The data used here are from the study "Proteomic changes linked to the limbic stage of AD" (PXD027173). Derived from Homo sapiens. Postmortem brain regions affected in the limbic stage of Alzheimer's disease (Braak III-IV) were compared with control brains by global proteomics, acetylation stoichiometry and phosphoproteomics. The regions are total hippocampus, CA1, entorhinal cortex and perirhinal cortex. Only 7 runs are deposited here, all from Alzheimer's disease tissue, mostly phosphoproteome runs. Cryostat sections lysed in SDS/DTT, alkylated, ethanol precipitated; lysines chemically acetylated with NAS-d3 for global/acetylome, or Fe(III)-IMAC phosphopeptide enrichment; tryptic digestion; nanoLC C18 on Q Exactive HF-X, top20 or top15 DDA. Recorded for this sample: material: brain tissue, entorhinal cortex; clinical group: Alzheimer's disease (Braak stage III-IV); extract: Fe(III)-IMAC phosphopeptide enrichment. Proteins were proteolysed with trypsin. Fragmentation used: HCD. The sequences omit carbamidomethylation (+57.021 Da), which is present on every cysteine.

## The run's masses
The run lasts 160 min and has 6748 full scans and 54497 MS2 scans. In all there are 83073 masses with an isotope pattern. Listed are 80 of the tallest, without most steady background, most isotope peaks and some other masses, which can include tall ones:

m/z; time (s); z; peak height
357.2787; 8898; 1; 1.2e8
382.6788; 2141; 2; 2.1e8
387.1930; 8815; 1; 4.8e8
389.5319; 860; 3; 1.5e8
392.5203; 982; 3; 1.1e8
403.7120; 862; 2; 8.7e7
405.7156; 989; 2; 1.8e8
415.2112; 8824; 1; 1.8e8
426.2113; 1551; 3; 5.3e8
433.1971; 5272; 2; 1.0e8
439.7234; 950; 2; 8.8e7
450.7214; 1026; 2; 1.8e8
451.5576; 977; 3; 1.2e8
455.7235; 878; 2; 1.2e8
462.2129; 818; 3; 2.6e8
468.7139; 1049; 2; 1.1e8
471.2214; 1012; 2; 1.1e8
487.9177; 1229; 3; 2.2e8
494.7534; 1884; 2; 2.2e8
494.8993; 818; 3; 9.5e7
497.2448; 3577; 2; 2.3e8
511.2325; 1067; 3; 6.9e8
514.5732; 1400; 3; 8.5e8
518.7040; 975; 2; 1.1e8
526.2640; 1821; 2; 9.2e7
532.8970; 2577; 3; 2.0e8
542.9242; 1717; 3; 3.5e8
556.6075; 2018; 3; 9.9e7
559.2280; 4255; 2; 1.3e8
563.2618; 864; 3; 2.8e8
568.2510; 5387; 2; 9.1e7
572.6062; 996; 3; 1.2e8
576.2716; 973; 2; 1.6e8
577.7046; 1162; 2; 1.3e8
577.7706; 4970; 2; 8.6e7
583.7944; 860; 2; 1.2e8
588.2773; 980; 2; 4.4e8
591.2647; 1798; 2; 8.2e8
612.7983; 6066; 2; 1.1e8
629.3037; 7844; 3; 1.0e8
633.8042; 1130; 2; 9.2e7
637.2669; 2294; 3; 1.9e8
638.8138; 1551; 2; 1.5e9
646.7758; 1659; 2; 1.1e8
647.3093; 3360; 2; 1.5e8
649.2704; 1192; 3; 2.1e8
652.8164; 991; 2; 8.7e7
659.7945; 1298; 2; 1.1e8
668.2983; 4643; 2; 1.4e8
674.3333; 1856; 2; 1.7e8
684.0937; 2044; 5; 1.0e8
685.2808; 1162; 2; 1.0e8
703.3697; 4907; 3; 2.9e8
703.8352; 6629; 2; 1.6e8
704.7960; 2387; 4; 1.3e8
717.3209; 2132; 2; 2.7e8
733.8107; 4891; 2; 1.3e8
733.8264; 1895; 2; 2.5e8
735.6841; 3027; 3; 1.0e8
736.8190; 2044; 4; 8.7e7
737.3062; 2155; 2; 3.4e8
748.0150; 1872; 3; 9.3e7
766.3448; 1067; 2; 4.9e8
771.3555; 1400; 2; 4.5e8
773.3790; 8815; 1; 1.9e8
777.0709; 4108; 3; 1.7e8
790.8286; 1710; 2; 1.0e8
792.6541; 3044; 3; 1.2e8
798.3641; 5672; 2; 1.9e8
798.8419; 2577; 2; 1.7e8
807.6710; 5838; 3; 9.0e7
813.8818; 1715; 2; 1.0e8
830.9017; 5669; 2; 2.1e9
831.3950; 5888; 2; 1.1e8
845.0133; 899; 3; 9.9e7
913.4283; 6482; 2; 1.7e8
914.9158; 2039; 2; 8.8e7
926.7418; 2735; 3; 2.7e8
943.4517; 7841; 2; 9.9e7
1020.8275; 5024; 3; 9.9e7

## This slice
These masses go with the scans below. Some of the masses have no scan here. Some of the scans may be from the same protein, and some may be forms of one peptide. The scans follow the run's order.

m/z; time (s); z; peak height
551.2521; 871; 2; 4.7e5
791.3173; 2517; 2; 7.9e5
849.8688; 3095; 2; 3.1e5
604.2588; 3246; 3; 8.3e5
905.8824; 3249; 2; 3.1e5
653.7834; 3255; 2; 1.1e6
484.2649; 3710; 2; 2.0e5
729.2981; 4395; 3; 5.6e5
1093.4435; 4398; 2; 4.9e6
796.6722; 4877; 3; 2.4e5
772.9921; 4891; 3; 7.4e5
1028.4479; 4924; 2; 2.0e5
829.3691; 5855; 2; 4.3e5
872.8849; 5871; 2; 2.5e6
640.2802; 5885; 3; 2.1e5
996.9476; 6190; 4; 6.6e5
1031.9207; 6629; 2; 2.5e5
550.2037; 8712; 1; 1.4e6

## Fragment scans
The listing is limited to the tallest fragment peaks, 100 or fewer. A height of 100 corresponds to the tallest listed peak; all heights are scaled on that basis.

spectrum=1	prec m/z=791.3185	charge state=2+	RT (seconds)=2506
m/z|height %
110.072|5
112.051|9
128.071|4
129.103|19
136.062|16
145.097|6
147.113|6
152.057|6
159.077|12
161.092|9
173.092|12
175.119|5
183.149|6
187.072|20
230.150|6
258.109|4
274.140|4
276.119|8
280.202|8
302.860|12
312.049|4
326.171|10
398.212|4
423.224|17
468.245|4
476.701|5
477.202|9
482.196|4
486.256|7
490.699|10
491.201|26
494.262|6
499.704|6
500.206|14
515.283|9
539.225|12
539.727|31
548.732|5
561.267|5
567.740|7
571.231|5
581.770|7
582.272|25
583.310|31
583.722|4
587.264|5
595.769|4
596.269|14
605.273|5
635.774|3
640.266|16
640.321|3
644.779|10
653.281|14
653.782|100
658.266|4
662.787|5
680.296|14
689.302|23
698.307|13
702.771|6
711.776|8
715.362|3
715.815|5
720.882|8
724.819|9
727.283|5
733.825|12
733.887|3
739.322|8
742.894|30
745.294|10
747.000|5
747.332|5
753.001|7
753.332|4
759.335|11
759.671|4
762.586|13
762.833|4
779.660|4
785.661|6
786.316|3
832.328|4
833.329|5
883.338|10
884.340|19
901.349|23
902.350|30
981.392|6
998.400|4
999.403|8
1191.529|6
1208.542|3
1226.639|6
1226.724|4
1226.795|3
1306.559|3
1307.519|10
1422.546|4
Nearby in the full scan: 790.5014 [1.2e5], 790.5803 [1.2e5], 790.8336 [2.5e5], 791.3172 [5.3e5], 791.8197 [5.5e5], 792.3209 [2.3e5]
Fragment ions: Imm-H at 110.07, a2 at 145.10, y2 at 161.09, b2 at 173.09, y3-H2O at 258.11, b3 at 274.14, y3 at 276.12, y5-H2O at 468.25, y5 at 486.26, b10-H3PO4++ at 499.70, b5 at 571.23, y6 at 583.31, b6 at 658.27, b7-H2O at 727.28, b7 at 745.29, b8 at 832.33, b9-H3PO4 at 901.35, b10-H3PO4 at 998.40, b12-H3PO4 at 1208.54
Best match: TATCHSSSS(+79.97)PPIDAA [high]
Protein: Microtubule-associated protein 1B (MAP1B, P46821)

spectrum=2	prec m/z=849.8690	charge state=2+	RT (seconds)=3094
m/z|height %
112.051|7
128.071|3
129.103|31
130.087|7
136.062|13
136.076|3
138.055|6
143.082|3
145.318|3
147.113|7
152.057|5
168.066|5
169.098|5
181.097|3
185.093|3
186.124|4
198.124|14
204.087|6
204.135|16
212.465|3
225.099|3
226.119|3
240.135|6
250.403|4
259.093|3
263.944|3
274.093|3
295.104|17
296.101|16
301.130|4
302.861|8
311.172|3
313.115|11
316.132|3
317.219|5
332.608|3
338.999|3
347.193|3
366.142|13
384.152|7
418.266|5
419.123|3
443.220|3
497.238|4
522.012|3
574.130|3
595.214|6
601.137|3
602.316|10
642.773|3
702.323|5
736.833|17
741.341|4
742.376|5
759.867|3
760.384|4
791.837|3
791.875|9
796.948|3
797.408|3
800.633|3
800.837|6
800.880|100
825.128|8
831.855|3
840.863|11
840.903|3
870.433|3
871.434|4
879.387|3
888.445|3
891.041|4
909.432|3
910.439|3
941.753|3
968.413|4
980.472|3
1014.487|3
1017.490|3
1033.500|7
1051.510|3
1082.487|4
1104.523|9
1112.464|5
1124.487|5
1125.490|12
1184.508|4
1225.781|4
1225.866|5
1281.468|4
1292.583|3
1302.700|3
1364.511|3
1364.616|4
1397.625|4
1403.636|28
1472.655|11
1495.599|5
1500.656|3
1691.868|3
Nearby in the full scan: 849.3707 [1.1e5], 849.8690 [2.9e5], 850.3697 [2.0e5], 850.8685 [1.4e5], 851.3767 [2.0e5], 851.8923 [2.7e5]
Fragment ions: y1-H2O at 129.10, y1-NH3 at 130.09, Imm-Y at 136.08, y1 at 147.11, internal PS at 185.09, y2-H2O at 186.12, b2-H3PO4 at 198.12, y2 at 204.14, b2 at 296.10, y3 at 317.22, y4 at 418.27, b5-H3PO4 at 497.24, b5 at 595.21, b12-H3PO4++ at 642.77, y13++ at 702.32, y14-H3PO4++ at 736.83, y7 at 797.41, precursor-H3PO4++ at 800.88, precursor-H2O++ at 840.86, y9 at 1017.49, y10 at 1104.52, b11 at 1281.47, b12-H2O at 1364.51, b13-H3PO4 at 1397.63, y13 at 1403.64, y14-H3PO4 at 1472.66, b13 at 1495.60
Best match: KS(+79.97)PSDSGYSYETIGK [very high]
Protein: Microtubule-associated protein 1B (MAP1B, P46821)

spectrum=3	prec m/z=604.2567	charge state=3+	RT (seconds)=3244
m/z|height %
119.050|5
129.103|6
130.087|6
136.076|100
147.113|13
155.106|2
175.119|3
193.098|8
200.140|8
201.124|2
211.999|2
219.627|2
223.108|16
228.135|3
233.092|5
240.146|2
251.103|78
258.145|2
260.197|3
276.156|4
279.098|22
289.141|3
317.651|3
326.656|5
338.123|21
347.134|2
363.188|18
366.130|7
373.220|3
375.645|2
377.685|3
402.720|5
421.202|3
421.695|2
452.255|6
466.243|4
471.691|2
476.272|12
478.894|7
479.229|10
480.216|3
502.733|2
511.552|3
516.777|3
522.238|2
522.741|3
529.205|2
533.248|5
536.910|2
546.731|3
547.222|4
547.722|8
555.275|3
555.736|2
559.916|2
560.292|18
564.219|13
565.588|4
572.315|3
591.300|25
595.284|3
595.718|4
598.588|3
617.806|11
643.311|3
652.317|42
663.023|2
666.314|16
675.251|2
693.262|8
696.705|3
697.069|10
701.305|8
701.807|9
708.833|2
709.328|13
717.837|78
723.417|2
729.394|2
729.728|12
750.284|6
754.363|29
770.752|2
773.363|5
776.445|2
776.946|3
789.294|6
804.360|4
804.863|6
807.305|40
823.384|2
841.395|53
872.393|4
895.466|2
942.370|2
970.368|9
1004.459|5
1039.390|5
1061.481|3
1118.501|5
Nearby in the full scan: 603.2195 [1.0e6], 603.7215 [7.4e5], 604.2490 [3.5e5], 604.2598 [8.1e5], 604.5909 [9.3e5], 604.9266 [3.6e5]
Fragment ions: y1-H2O at 129.10, y1-NH3 at 130.09, Imm-Y at 136.08, y1 at 147.11, internal IS at 201.12, internal YS-CO at 223.11, internal YS-H2O at 233.09, b2-H3PO4 at 240.15, internal YS at 251.10, y2-H2O at 258.15, y2 at 276.16, internal YD at 279.10, b6-H3PO4++ at 326.66, b2 at 338.12, b5++ at 347.13, y3 at 363.19, internal SYD at 366.13, b6++ at 375.65, y6++ at 377.69, y7++ at 421.20, b4-H3PO4 at 466.24, y4 at 476.27, b9-H3PO4++ at 480.22, y8++ at 502.73, y9-H2O++ at 522.24, y9-H2O++ 13C at 522.74, b9++ at 529.21, b4 at 564.22, y5 at 591.30, b5-H3PO4 at 595.28, b5-H2O at 675.25, b5 at 693.26, b7-H3PO4 at 709.33, b6 at 750.28, y6 at 754.36, b7-H2O at 789.29, b7 at 807.31, y7-H2O at 823.38, y7 at 841.40, b8-H3PO4 at 872.39, a8 at 942.37, b8 at 970.37, y8 at 1004.46, b9-H2O at 1039.39, y9 at 1061.48, y10 at 1118.50
Best match: RT(+79.97)PEEGGYSYDISEK [very high]
Protein: Microtubule-associated protein 1B (MAP1B, P46821)

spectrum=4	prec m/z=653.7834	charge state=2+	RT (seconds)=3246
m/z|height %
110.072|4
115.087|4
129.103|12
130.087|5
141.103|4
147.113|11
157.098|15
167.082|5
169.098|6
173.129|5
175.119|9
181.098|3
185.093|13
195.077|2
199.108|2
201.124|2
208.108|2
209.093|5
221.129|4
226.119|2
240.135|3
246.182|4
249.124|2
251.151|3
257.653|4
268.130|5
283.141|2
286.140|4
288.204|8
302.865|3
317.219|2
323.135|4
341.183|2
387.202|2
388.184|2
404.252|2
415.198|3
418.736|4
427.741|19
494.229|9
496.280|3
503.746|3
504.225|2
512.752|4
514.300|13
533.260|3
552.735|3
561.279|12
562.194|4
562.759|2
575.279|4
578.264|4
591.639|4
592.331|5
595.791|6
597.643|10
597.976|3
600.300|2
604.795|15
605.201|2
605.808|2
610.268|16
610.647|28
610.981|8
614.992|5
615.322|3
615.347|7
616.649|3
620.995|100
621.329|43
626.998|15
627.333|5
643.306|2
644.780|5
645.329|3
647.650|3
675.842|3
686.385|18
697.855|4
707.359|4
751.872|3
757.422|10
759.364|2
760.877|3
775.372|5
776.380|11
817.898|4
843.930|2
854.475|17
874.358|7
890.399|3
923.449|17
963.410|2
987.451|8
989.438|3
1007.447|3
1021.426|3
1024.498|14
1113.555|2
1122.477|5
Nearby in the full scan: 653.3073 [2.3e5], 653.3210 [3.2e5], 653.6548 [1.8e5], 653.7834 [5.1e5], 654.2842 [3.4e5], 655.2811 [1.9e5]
Fragment ions: y1-H2O at 129.10, y1-NH3 at 130.09, y1 at 147.11, a2 at 157.10, b2-H2O at 167.08, b2 at 185.09, y2 at 246.18, b3-H2O at 268.13, b3 at 286.14, y3 at 317.22, y4 at 404.25, b4-H2O at 415.20, y10-H3PO4++ at 512.75, y10-H2O++ at 552.74, y11-H3PO4++ at 561.28, y6 at 592.33, precursor-H3PO4++ at 604.80, y11++ at 610.27, precursor-H2O++ at 644.78, y7 at 707.36, y8-H3PO4 at 776.38, y8 at 874.36, y9-H3PO4 at 923.45, b10-H3PO4 at 963.41, y9 at 1021.43, y10-H3PO4 at 1024.50, y10 at 1122.48
Best match: SPTFS(+79.97)DSTSAVK [very high]
Protein: Microtubule-associated protein 1B (MAP1B, P46821)

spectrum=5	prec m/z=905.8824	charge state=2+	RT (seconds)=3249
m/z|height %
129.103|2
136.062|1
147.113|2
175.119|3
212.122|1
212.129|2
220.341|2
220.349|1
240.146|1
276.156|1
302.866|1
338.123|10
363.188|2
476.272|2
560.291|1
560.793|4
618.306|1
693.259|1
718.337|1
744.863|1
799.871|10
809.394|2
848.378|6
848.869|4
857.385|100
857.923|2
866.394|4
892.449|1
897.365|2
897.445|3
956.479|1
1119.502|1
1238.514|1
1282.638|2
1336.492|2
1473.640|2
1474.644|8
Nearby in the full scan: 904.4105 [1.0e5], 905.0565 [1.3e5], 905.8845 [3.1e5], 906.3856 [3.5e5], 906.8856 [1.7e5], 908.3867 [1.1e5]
Same neutral mass as scan 3, in a different charge state and at about the same time. Recurring here: scan 3's b2, b5, y1, y2, y3 and y4.
Fragment ions: y1-H2O at 129.10, y1 at 147.11, b2-H3PO4 at 240.15, y2 at 276.16, b2 at 338.12, y3 at 363.19, y4 at 476.27, b5 at 693.26, precursor-NH3++ at 897.37, y13 at 1473.64
Best match: RT(+79.97)PEEGGYSYDISEK [high]
Protein: Microtubule-associated protein 1B (MAP1B, P46821)

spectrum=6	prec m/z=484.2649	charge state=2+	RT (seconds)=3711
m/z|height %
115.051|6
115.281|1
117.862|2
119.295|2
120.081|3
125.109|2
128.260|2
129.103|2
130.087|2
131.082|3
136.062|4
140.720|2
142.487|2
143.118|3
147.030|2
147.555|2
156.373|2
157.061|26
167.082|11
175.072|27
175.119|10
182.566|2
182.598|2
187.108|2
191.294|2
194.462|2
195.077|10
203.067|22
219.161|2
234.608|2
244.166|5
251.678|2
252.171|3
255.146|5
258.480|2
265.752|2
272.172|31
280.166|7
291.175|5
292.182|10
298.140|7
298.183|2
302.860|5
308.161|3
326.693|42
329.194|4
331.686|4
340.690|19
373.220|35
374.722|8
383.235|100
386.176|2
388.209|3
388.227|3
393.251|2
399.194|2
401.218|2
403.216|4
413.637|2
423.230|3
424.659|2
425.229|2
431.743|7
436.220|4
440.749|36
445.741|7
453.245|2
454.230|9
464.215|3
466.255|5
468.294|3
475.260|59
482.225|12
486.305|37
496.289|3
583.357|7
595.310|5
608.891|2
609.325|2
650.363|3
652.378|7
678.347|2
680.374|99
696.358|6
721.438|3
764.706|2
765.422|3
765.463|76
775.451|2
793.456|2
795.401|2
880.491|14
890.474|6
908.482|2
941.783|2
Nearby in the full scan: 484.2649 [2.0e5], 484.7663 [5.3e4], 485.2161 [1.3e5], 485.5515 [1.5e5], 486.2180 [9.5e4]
Fragment ions: internal S(-18.01)P at 167.08, a2 at 175.07, y1 at 175.12, b2 at 203.07, y2-NH3 at 255.15, y2 at 272.17, internal IS(-18.01)P at 280.17, y5++ at 292.18, b3-H2O at 298.14, y6++ at 326.69, y3 at 373.22, y7-NH3++ at 374.72, y7++ at 383.24, internal IS(-18.01)PL at 393.25, y8-H2O++ at 431.74, y8++ at 440.75, a5 at 454.23, b5-H2O at 464.22, y4-H2O at 468.29, precursor-H2O++ at 475.26, b5 at 482.23, y4 at 486.31, y5 at 583.36, b6 at 595.31, y6 at 652.38, b7-H2O at 678.35, b7 at 696.36, y7 at 765.46, y8 at 880.49
Best match: SDIS(-18.01)PLTPR [high]
Protein: Microtubule-associated protein 1B (MAP1B, P46821)

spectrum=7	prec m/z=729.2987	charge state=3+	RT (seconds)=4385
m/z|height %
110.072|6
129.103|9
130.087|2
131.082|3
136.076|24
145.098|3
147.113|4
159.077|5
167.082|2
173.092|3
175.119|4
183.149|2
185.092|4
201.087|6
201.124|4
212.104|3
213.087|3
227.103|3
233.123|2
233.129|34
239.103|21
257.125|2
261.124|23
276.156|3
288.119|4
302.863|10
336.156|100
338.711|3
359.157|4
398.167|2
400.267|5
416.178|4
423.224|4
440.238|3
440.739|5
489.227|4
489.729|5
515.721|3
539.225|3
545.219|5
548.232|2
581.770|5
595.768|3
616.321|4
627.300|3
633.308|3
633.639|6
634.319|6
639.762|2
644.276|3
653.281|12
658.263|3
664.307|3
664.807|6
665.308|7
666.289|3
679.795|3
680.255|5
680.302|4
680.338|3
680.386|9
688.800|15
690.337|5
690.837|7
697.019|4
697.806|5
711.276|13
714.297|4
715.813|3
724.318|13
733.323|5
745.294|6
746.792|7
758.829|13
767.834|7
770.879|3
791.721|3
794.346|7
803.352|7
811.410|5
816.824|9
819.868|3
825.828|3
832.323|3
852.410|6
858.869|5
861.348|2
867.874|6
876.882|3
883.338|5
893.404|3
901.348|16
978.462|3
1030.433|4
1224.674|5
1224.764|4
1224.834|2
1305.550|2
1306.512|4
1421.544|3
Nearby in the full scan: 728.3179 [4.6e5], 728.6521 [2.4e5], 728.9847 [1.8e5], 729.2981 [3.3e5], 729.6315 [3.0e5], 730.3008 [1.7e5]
Compared with scan 1, the neutral mass is about 604.25 Da heavier. The peaks in common include that scan's b2, b6, b7 and b8.
Fragment ions: Imm-H at 110.07, Imm-Y at 136.08, a2 at 145.10, b2 at 173.09, y2 at 239.10, internal SAE at 288.12, y3 at 336.16, internal ASAE at 359.16, internal PPID at 423.22, b11-H3PO4++ at 548.23, b6 at 658.26, b14-H3PO4++ at 697.81, b13++ at 711.28, b15-H3PO4++ at 733.32, b7 at 745.29, b14++ at 746.79, b16-H2O++ at 816.82, b16++ at 825.83, b8 at 832.32, b17++ at 861.35, b18-H3PO4++ at 876.88, b9-H3PO4 at 901.35, b12 at 1306.51, b13 at 1421.54
Best match: TATCHSSSS(+79.97)PPIDAASAEPYG [very high]
Protein: Microtubule-associated protein 1B (MAP1B, P46821)

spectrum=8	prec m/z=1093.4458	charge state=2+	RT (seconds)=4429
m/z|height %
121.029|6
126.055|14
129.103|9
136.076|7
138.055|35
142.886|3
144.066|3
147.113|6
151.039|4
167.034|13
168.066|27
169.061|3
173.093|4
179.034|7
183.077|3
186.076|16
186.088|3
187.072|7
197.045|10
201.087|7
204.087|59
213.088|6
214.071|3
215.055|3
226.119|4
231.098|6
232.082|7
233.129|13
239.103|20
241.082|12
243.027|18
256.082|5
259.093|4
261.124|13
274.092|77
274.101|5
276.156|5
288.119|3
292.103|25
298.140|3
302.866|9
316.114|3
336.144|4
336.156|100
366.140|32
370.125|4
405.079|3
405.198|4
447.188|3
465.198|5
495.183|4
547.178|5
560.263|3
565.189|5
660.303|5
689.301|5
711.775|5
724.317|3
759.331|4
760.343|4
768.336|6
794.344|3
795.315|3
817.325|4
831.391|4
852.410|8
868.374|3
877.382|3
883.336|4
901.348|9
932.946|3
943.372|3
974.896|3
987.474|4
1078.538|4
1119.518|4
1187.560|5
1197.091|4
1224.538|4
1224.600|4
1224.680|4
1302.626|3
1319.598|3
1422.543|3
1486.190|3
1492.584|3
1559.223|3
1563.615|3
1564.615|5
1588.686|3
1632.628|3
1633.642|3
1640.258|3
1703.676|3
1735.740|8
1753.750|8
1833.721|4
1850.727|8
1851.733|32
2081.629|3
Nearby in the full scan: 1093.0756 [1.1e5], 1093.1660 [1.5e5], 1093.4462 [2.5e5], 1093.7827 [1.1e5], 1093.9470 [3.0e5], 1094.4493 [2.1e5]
The same neutral mass as scan 7, in a different charge state. Recurring here: scan 7's b2, y2 and y3.
Fragment ions: Imm-Y at 136.08, b2 at 173.09, y2 at 239.10, y3 at 336.16, y4-H2O at 447.19, y4 at 465.20, b9-H3PO4 at 901.35, y12 at 1187.56, b14 at 1492.58, b15 at 1563.62, b15 13C at 1564.62, b16-H2O at 1632.63, b16-H2O 13C at 1633.64, b17-H2O at 1703.68, b18 at 1850.73
Best match: TATCHSSSS(+79.97)PPIDAASAEPYG [low]; alternatively TATCHSSS(+79.97)SPPIDAASAEPYG [very low]; alternatively TATCHSS(+79.97)SSPPIDAASAEPYG [very low]
Too few site-determining ions to place the modification firmly.
Protein: Microtubule-associated protein 1B (MAP1B, P46821)

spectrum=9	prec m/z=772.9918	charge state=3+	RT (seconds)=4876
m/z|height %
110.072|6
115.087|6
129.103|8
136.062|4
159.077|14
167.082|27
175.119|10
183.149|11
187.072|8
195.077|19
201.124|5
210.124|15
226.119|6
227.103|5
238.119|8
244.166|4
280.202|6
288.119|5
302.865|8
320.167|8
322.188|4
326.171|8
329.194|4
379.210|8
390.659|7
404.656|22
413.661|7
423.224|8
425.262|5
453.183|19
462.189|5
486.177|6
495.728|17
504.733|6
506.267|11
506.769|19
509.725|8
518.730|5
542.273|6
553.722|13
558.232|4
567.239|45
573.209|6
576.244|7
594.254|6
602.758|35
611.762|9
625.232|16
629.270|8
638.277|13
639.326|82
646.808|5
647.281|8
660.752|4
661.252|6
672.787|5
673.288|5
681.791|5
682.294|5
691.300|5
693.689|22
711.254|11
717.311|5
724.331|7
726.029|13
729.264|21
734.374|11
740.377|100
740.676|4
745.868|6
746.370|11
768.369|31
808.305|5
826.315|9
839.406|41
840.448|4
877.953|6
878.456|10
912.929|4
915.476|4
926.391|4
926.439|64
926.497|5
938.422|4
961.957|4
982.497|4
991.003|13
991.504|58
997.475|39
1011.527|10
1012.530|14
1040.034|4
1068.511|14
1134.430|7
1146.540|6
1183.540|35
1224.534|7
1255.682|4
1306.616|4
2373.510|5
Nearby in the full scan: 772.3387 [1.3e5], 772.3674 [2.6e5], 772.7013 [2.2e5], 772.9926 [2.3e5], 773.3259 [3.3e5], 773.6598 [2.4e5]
Fragment ions: Imm-H at 110.07, y1 at 175.12, internal SAE at 288.12, y5++ at 320.17, y2 at 322.19, internal PID at 326.17, y3 at 379.21, b8-H3PO4++ at 413.66, internal PPID at 423.22, b9-H3PO4++ at 462.19, b4 at 486.18, b10-H3PO4++ at 518.73, y4 at 542.27, b5 at 573.21, b11-H3PO4++ at 576.24, b12-H3PO4++ at 611.76, b11++ at 625.23, y5 at 639.33, b13-H3PO4++ at 647.28, b12++ at 660.75, b12++ 13C at 661.25, b7-H3PO4 at 729.26, y14++ at 745.87, y6 at 768.37, b8-H3PO4 at 826.32, y7 at 839.41, y8 at 926.44, y9 at 997.48, y10 at 1068.51, b10 at 1134.43, y11 at 1183.54
Best match: TCHSSSS(+79.97)PPIDAASAEPYGFR [moderate]; alternatively TCHSSS(+79.97)SPPIDAASAEPYGFR [very low]
Too few site-determining ions to place the modification firmly.
Protein: Microtubule-associated protein 1B (MAP1B, P46821)

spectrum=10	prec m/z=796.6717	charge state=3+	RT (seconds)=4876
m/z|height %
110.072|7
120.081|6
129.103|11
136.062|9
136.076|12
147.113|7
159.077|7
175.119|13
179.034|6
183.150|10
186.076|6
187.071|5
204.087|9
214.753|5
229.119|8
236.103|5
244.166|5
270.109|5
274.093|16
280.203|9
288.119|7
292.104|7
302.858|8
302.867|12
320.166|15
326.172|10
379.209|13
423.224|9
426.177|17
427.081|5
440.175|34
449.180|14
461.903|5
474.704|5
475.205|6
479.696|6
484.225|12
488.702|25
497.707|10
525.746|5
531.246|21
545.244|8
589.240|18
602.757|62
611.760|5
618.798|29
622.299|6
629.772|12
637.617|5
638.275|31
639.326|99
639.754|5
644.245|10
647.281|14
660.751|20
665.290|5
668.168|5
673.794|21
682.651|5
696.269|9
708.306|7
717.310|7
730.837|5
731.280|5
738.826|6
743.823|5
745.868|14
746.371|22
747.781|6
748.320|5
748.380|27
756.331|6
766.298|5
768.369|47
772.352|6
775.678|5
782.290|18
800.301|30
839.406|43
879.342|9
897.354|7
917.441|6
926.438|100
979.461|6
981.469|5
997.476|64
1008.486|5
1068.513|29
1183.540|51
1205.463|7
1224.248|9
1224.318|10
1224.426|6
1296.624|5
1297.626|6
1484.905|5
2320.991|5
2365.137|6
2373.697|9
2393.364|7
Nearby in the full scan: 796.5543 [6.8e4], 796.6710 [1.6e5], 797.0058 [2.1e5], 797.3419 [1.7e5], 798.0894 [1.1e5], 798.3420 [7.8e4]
Fragment ions: Imm-H at 110.07, Imm-F at 120.08, Imm-Y at 136.08, internal AS at 159.08, y1 at 175.12, internal DA at 187.07, internal ID at 229.12, b5-H2O++ at 270.11, internal SAE at 288.12, y5++ at 320.17, internal PID at 326.17, y3 at 379.21, internal PPID at 423.22, b9-H3PO4++ at 449.18, b10-H3PO4++ at 497.71, b12-H3PO4++ at 611.76, y5-NH3 at 622.30, y5 at 639.33, b6 at 644.25, b13-H3PO4++ at 647.28, b12++ at 660.75, b13++ at 696.27, b7 at 731.28, y14++ at 745.87, y14++ 13C at 746.37, b15-H2O++ at 766.30, y6 at 768.37, b8-H3PO4 at 800.30, y7 at 839.41, b9-H3PO4 at 897.35, y8 at 926.44, y9-H2O at 979.46, y9 at 997.48, y10 at 1068.51, y11 at 1183.54, b11 at 1205.46, y12 at 1296.62, y12 13C at 1297.63
Best match: ATCHSSSS(+79.97)PPIDAASAEPYGFR [high]
Protein: Microtubule-associated protein 1B (MAP1B, P46821)

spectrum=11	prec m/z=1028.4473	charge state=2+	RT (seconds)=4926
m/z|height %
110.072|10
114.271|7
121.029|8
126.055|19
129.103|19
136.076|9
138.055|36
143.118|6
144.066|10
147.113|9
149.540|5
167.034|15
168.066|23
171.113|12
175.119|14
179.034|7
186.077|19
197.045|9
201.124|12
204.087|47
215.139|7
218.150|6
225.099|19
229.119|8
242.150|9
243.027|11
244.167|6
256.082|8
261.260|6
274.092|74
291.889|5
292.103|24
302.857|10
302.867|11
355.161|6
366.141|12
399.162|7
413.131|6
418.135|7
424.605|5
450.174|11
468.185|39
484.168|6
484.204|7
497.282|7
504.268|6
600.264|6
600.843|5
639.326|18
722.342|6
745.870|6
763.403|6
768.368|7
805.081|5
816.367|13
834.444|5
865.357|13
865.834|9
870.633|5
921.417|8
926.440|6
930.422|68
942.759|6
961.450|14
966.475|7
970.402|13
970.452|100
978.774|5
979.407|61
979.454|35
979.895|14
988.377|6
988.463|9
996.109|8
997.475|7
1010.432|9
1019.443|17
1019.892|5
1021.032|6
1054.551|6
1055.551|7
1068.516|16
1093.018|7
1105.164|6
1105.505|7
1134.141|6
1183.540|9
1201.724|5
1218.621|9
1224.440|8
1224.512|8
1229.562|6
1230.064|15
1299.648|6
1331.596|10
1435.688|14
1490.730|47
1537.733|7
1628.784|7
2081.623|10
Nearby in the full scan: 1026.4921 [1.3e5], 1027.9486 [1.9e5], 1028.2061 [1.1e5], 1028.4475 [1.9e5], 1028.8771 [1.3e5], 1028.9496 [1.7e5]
Relative to scan 10, this peptide measures about 332.11 Da lighter. Shared peaks include scan 10's y1, y5, y6, y8, y9, y10, y11 and y14++. Moved by the same mass: scan 10's b7 to 399.16 (b4 here).
Fragment ions: Imm-H at 110.07, Imm-Y at 136.08, y1 at 175.12, b2 at 225.10, b4 at 399.16, b5-H3PO4 at 468.19, y5 at 639.33, y14++ at 745.87, y6 at 768.37, y8 at 926.44, precursor-H3PO4++ at 979.45, b9 at 988.38, y9 at 997.48, precursor-H2O++ at 1019.44, y10 at 1068.52, y11 at 1183.54, y14 at 1490.73
Best match: HSSSS(+79.97)PPIDAASAEPYGFR [high]
Protein: Microtubule-associated protein 1B (MAP1B, P46821)

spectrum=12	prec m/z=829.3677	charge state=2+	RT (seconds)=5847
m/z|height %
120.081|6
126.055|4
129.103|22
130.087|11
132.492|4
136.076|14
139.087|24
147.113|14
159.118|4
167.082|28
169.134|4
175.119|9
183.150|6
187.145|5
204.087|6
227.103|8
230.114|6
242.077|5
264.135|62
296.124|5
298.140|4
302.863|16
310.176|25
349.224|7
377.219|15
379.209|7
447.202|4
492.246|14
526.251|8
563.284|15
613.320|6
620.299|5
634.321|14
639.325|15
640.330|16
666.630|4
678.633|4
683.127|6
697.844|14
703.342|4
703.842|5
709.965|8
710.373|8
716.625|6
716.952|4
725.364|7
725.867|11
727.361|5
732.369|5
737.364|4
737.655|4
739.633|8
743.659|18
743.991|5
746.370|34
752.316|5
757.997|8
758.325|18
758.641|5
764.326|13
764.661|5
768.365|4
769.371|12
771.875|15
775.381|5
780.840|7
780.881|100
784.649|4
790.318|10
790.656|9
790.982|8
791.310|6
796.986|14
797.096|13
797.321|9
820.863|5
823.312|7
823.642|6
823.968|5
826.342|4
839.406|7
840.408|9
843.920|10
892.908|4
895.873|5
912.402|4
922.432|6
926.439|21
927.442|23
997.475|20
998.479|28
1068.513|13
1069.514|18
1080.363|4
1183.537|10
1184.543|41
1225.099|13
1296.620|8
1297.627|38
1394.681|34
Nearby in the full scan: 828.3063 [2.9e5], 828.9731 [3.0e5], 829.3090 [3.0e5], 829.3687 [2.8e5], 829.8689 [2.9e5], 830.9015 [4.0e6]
Against scan 11, the neutral mass is about 398.16 Da lighter. The peaks in common include scan 11's y1, y5, y6, y8, y9, y10 and y11.
Fragment ions: Imm-F at 120.08, Imm-Y at 136.08, b2-H3PO4 at 167.08, y1 at 175.12, internal AAS at 230.11, b3-H3PO4 at 264.14, internal AEP at 298.14, b4-H3PO4 at 377.22, y3 at 379.21, b5-H3PO4 at 492.25, y10-NH3++ at 526.25, b6-H3PO4 at 563.28, b7-H3PO4 at 634.32, y5 at 639.33, y6 at 768.37, y7 at 839.41, y8 at 926.44, y8 13C at 927.44, y9 at 997.48, y10 at 1068.51, y10 13C at 1069.51, y11 at 1183.54, y12 at 1296.62
Best match: S(+79.97)PPIDAASAEPYGFR [very high]
Protein: Microtubule-associated protein 1B (MAP1B, P46821)

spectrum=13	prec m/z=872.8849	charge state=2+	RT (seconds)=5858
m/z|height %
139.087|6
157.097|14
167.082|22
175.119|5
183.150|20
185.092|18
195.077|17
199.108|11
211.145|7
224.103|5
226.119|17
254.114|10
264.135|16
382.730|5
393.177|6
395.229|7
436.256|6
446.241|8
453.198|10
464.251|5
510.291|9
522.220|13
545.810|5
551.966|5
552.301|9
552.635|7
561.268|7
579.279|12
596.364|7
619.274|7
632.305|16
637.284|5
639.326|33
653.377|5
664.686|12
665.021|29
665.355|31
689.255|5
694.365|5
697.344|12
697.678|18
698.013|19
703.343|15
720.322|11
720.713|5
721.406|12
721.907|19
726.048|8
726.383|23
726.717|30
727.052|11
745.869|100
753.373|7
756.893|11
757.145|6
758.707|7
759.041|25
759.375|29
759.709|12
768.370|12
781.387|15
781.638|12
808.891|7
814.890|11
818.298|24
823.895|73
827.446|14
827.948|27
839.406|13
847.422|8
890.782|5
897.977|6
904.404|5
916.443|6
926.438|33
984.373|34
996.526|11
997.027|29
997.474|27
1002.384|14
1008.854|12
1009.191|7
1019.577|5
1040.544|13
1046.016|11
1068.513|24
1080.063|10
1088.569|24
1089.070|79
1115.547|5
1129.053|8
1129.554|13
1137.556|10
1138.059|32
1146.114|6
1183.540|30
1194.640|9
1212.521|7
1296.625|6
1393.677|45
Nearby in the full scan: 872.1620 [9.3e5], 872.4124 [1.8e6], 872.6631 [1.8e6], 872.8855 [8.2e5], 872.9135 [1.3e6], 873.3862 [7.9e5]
Relative to scan 12, this peptide measures about 87.03 Da heavier. The peaks in common include that scan's y5, y6, y7, y8, y9, y10, y11 and y12.
Fragment ions: y1 at 175.12, b3-H3PO4 at 254.11, b5-H3PO4 at 464.25, b6-H3PO4 at 579.28, y5 at 639.33, y13++ at 697.34, y14++ at 745.87, y6 at 768.37, precursor-H3PO4++ at 823.90, y7 at 839.41, y8 at 926.44, y9 at 997.47, y10 at 1068.51, y11 at 1183.54, y12 at 1296.63, y13 at 1393.68
Best match: SS(+79.97)PPIDAASAEPYGFR [low]; alternatively S(+79.97)SPPIDAASAEPYGFR [very low]
Too few site-determining ions to place the modification firmly.
Protein: Microtubule-associated protein 1B (MAP1B, P46821)

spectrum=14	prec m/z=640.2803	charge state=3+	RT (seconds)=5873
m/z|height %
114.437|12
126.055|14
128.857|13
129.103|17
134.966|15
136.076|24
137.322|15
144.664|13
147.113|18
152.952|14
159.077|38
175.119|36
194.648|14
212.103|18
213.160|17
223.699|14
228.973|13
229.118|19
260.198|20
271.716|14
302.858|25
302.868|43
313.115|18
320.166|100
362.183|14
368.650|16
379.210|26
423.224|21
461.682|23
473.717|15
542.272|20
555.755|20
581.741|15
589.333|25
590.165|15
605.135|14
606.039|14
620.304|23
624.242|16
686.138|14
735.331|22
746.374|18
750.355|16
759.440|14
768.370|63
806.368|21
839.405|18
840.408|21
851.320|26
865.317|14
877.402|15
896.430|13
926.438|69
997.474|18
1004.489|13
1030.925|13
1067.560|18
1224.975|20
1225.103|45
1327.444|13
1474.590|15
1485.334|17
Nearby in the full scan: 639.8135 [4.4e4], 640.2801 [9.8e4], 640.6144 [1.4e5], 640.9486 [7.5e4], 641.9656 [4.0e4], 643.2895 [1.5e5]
Against scan 11, this peptide measures about 137.06 Da lighter. Shared peaks include that scan's y1, y6, y8 and y9. Shifted by that mass: scan 11's b9 to 851.32 (b8 here).
Fragment ions: Imm-Y at 136.08, y1 at 175.12, y5++ at 320.17, y3-NH3 at 362.18, y3 at 379.21, internal PPID at 423.22, y4 at 542.27, y6-H2O at 750.36, y6 at 768.37, y7 at 839.41, b8 at 851.32, y8 at 926.44, y9 at 997.47
Best match: SSSS(+79.97)PPIDAASAEPYGFR [low]; alternatively S(+79.97)SSSPPIDAASAEPYGFR [very low]; alternatively SSS(+79.97)SPPIDAASAEPYGFR [very low]; alternatively SS(+79.97)SSPPIDAASAEPYGFR [very low]
Too few site-determining ions to place the modification firmly.
Protein: Microtubule-associated protein 1B (MAP1B, P46821)

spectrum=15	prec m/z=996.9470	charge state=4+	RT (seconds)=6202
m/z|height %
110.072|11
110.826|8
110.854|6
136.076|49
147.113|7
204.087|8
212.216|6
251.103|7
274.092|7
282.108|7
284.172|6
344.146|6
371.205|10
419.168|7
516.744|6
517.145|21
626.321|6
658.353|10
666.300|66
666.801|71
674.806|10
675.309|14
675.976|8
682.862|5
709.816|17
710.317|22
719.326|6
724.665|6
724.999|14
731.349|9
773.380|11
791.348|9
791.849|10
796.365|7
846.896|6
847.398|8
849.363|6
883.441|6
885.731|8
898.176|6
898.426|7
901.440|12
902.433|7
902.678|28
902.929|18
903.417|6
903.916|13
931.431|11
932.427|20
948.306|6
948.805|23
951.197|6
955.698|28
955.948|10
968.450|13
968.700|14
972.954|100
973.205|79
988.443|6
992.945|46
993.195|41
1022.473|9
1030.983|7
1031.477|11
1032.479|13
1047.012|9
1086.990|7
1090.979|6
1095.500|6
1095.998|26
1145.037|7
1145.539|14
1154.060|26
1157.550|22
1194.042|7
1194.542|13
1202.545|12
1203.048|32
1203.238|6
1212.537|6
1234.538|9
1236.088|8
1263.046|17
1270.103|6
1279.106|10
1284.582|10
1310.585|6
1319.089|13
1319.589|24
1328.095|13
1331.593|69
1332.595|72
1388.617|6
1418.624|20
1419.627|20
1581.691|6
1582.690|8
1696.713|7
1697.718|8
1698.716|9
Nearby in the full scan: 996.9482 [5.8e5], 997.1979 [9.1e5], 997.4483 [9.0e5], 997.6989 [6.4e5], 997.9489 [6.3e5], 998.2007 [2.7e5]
Fragment ions: Imm-H at 110.07, Imm-Y at 136.08, y1 at 147.11, b3-H3PO4 at 282.11, y2 at 284.17, internal EVD at 344.15, y3 at 371.21, b4-H3PO4 at 419.17, y9++ at 516.74, b4 at 517.15, y6 at 658.35, y12++ at 666.30, y12++ 13C at 666.80, b13++ at 674.81, b13++ 13C at 675.31, y13++ at 709.82, y13++ 13C at 710.32, b14++ at 731.35, y7 at 773.38, y14++ at 791.35, y14++ 13C at 791.85, y8 at 901.44, b17++ at 903.42, b20-NH3++ at 1022.47, b20++ at 1030.98, b20++ 13C at 1031.48, y9 at 1032.48, b21-NH3++ at 1086.99, b21++ at 1095.50, b22++ at 1145.04, b22++ 13C at 1145.54, b23-NH3++ at 1194.04, b23-NH3++ 13C at 1194.54, b23++ at 1202.55, b23++ 13C at 1203.05, y11 at 1234.54, y24-NH3++ at 1310.59, y24++ at 1319.09, y24++ 13C at 1319.59, y12 at 1331.59, y12 13C at 1332.60, y13 at 1418.62, b27++ at 1419.63, y14 at 1581.69, y14 13C at 1582.69, y15 at 1696.71, y15 13C at 1697.72, b32-H2O++ at 1698.72
Best match: S(+79.97)PDHPTVGAGVLHITENGPTEVDYSPSDMQDSSLSHK [very high]
Protein: Microtubule-associated protein 1B (MAP1B, P46821)

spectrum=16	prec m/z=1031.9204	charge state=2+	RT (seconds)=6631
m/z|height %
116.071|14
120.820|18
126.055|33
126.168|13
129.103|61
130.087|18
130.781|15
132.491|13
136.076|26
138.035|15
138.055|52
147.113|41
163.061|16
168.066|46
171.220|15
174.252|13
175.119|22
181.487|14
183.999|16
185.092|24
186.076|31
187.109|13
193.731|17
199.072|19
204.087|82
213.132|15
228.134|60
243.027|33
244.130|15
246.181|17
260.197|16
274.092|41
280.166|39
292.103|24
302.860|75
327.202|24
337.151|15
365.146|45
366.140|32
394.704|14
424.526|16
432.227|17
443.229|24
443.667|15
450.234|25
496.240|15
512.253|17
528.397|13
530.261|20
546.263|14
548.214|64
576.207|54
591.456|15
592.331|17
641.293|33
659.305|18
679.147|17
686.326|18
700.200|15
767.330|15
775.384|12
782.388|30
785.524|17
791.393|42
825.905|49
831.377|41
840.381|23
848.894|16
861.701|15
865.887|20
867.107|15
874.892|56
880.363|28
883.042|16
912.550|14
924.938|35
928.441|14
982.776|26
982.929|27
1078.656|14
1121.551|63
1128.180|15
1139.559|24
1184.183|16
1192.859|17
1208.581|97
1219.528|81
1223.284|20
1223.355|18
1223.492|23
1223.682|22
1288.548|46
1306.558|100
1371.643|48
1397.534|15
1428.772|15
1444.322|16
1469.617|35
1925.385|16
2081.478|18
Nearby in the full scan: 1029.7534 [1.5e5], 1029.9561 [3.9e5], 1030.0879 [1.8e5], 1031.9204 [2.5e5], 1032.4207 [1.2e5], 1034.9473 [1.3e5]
Compared with scan 4, the neutral mass is about 756.27 Da heavier. Shared peaks include scan 4's y1, y2 and y6.
Fragment ions: y1-H2O at 129.10, y1-NH3 at 130.09, Imm-Y at 136.08, y1 at 147.11, b2-H2O at 199.07, y2 at 246.18, b5-H3PO4 at 496.24, b5-H2O at 576.21, y6 at 592.33, b6-H3PO4 at 659.31, y13-H3PO4++ at 686.33, y15-H3PO4++ at 791.39, y15-H2O++ at 831.38, y15++ at 840.38, y16-H3PO4++ at 874.89, precursor-H3PO4++ at 982.93, y11-H3PO4 at 1121.55, y12-H3PO4 at 1208.58, y11 at 1219.53, y12-H2O at 1288.55, y12 at 1306.56, y13-H3PO4 at 1371.64, y13 at 1469.62
Best match: ESS(+79.97)PLYSPTFS(+79.97)DSTSAVK [moderate]; alternatively ESS(+79.97)PLYSPT(+79.97)FSDSTSAVK [very low]; alternatively ES(+79.97)SPLYSPTFS(+79.97)DSTSAVK [very low]
Too few site-determining ions to place the modification firmly.
Protein: Microtubule-associated protein 1B (MAP1B, P46821), if the peptide is right

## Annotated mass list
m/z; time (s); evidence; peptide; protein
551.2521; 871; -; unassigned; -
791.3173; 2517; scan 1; TATCHSSSS(+79.97)PPIDAA; MAP1B
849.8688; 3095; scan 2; KS(+79.97)PSDSGYSYETIGK; MAP1B
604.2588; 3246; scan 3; RT(+79.97)PEEGGYSYDISEK; MAP1B
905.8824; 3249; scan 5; RT(+79.97)PEEGGYSYDISEK; MAP1B
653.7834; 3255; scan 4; SPTFS(+79.97)DSTSAVK; MAP1B
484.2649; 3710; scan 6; SDIS(-18.01)PLTPR; MAP1B
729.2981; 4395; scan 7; TATCHSSSS(+79.97)PPIDAASAEPYG; MAP1B
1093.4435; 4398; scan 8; TATCHSSSS(+79.97)PPIDAASAEPYG (site uncertain); MAP1B
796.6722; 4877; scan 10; ATCHSSSS(+79.97)PPIDAASAEPYGFR; MAP1B
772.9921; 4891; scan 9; TCHSSSS(+79.97)PPIDAASAEPYGFR (site uncertain); MAP1B
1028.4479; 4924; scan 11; HSSSS(+79.97)PPIDAASAEPYGFR; MAP1B
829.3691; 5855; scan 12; S(+79.97)PPIDAASAEPYGFR; MAP1B
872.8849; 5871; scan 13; SS(+79.97)PPIDAASAEPYGFR (site uncertain); MAP1B
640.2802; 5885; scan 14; SSSS(+79.97)PPIDAASAEPYGFR (site uncertain); MAP1B
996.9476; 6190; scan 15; S(+79.97)PDHPTVGAGVLHITENGPTEVDYSPSDMQDSSLSHK; MAP1B
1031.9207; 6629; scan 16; ESS(+79.97)PLYSPTFS(+79.97)DSTSAVK (uncertain); MAP1B, if the peptide is right
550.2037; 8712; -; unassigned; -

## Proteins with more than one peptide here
- Scans 1, 2, 3, 4, 5, 6, 7, 8, 9, 10, 11, 12, 13, 14 and 15: 13 peptides of Microtubule-associated protein 1B (MAP1B, P46821). These scans cover residues 1666-1702, 1782-1790, 1797-1808, 1811-1833, 1914-1928 and 1948-1962 of its 2468 residues. Scan 16 may belong here too.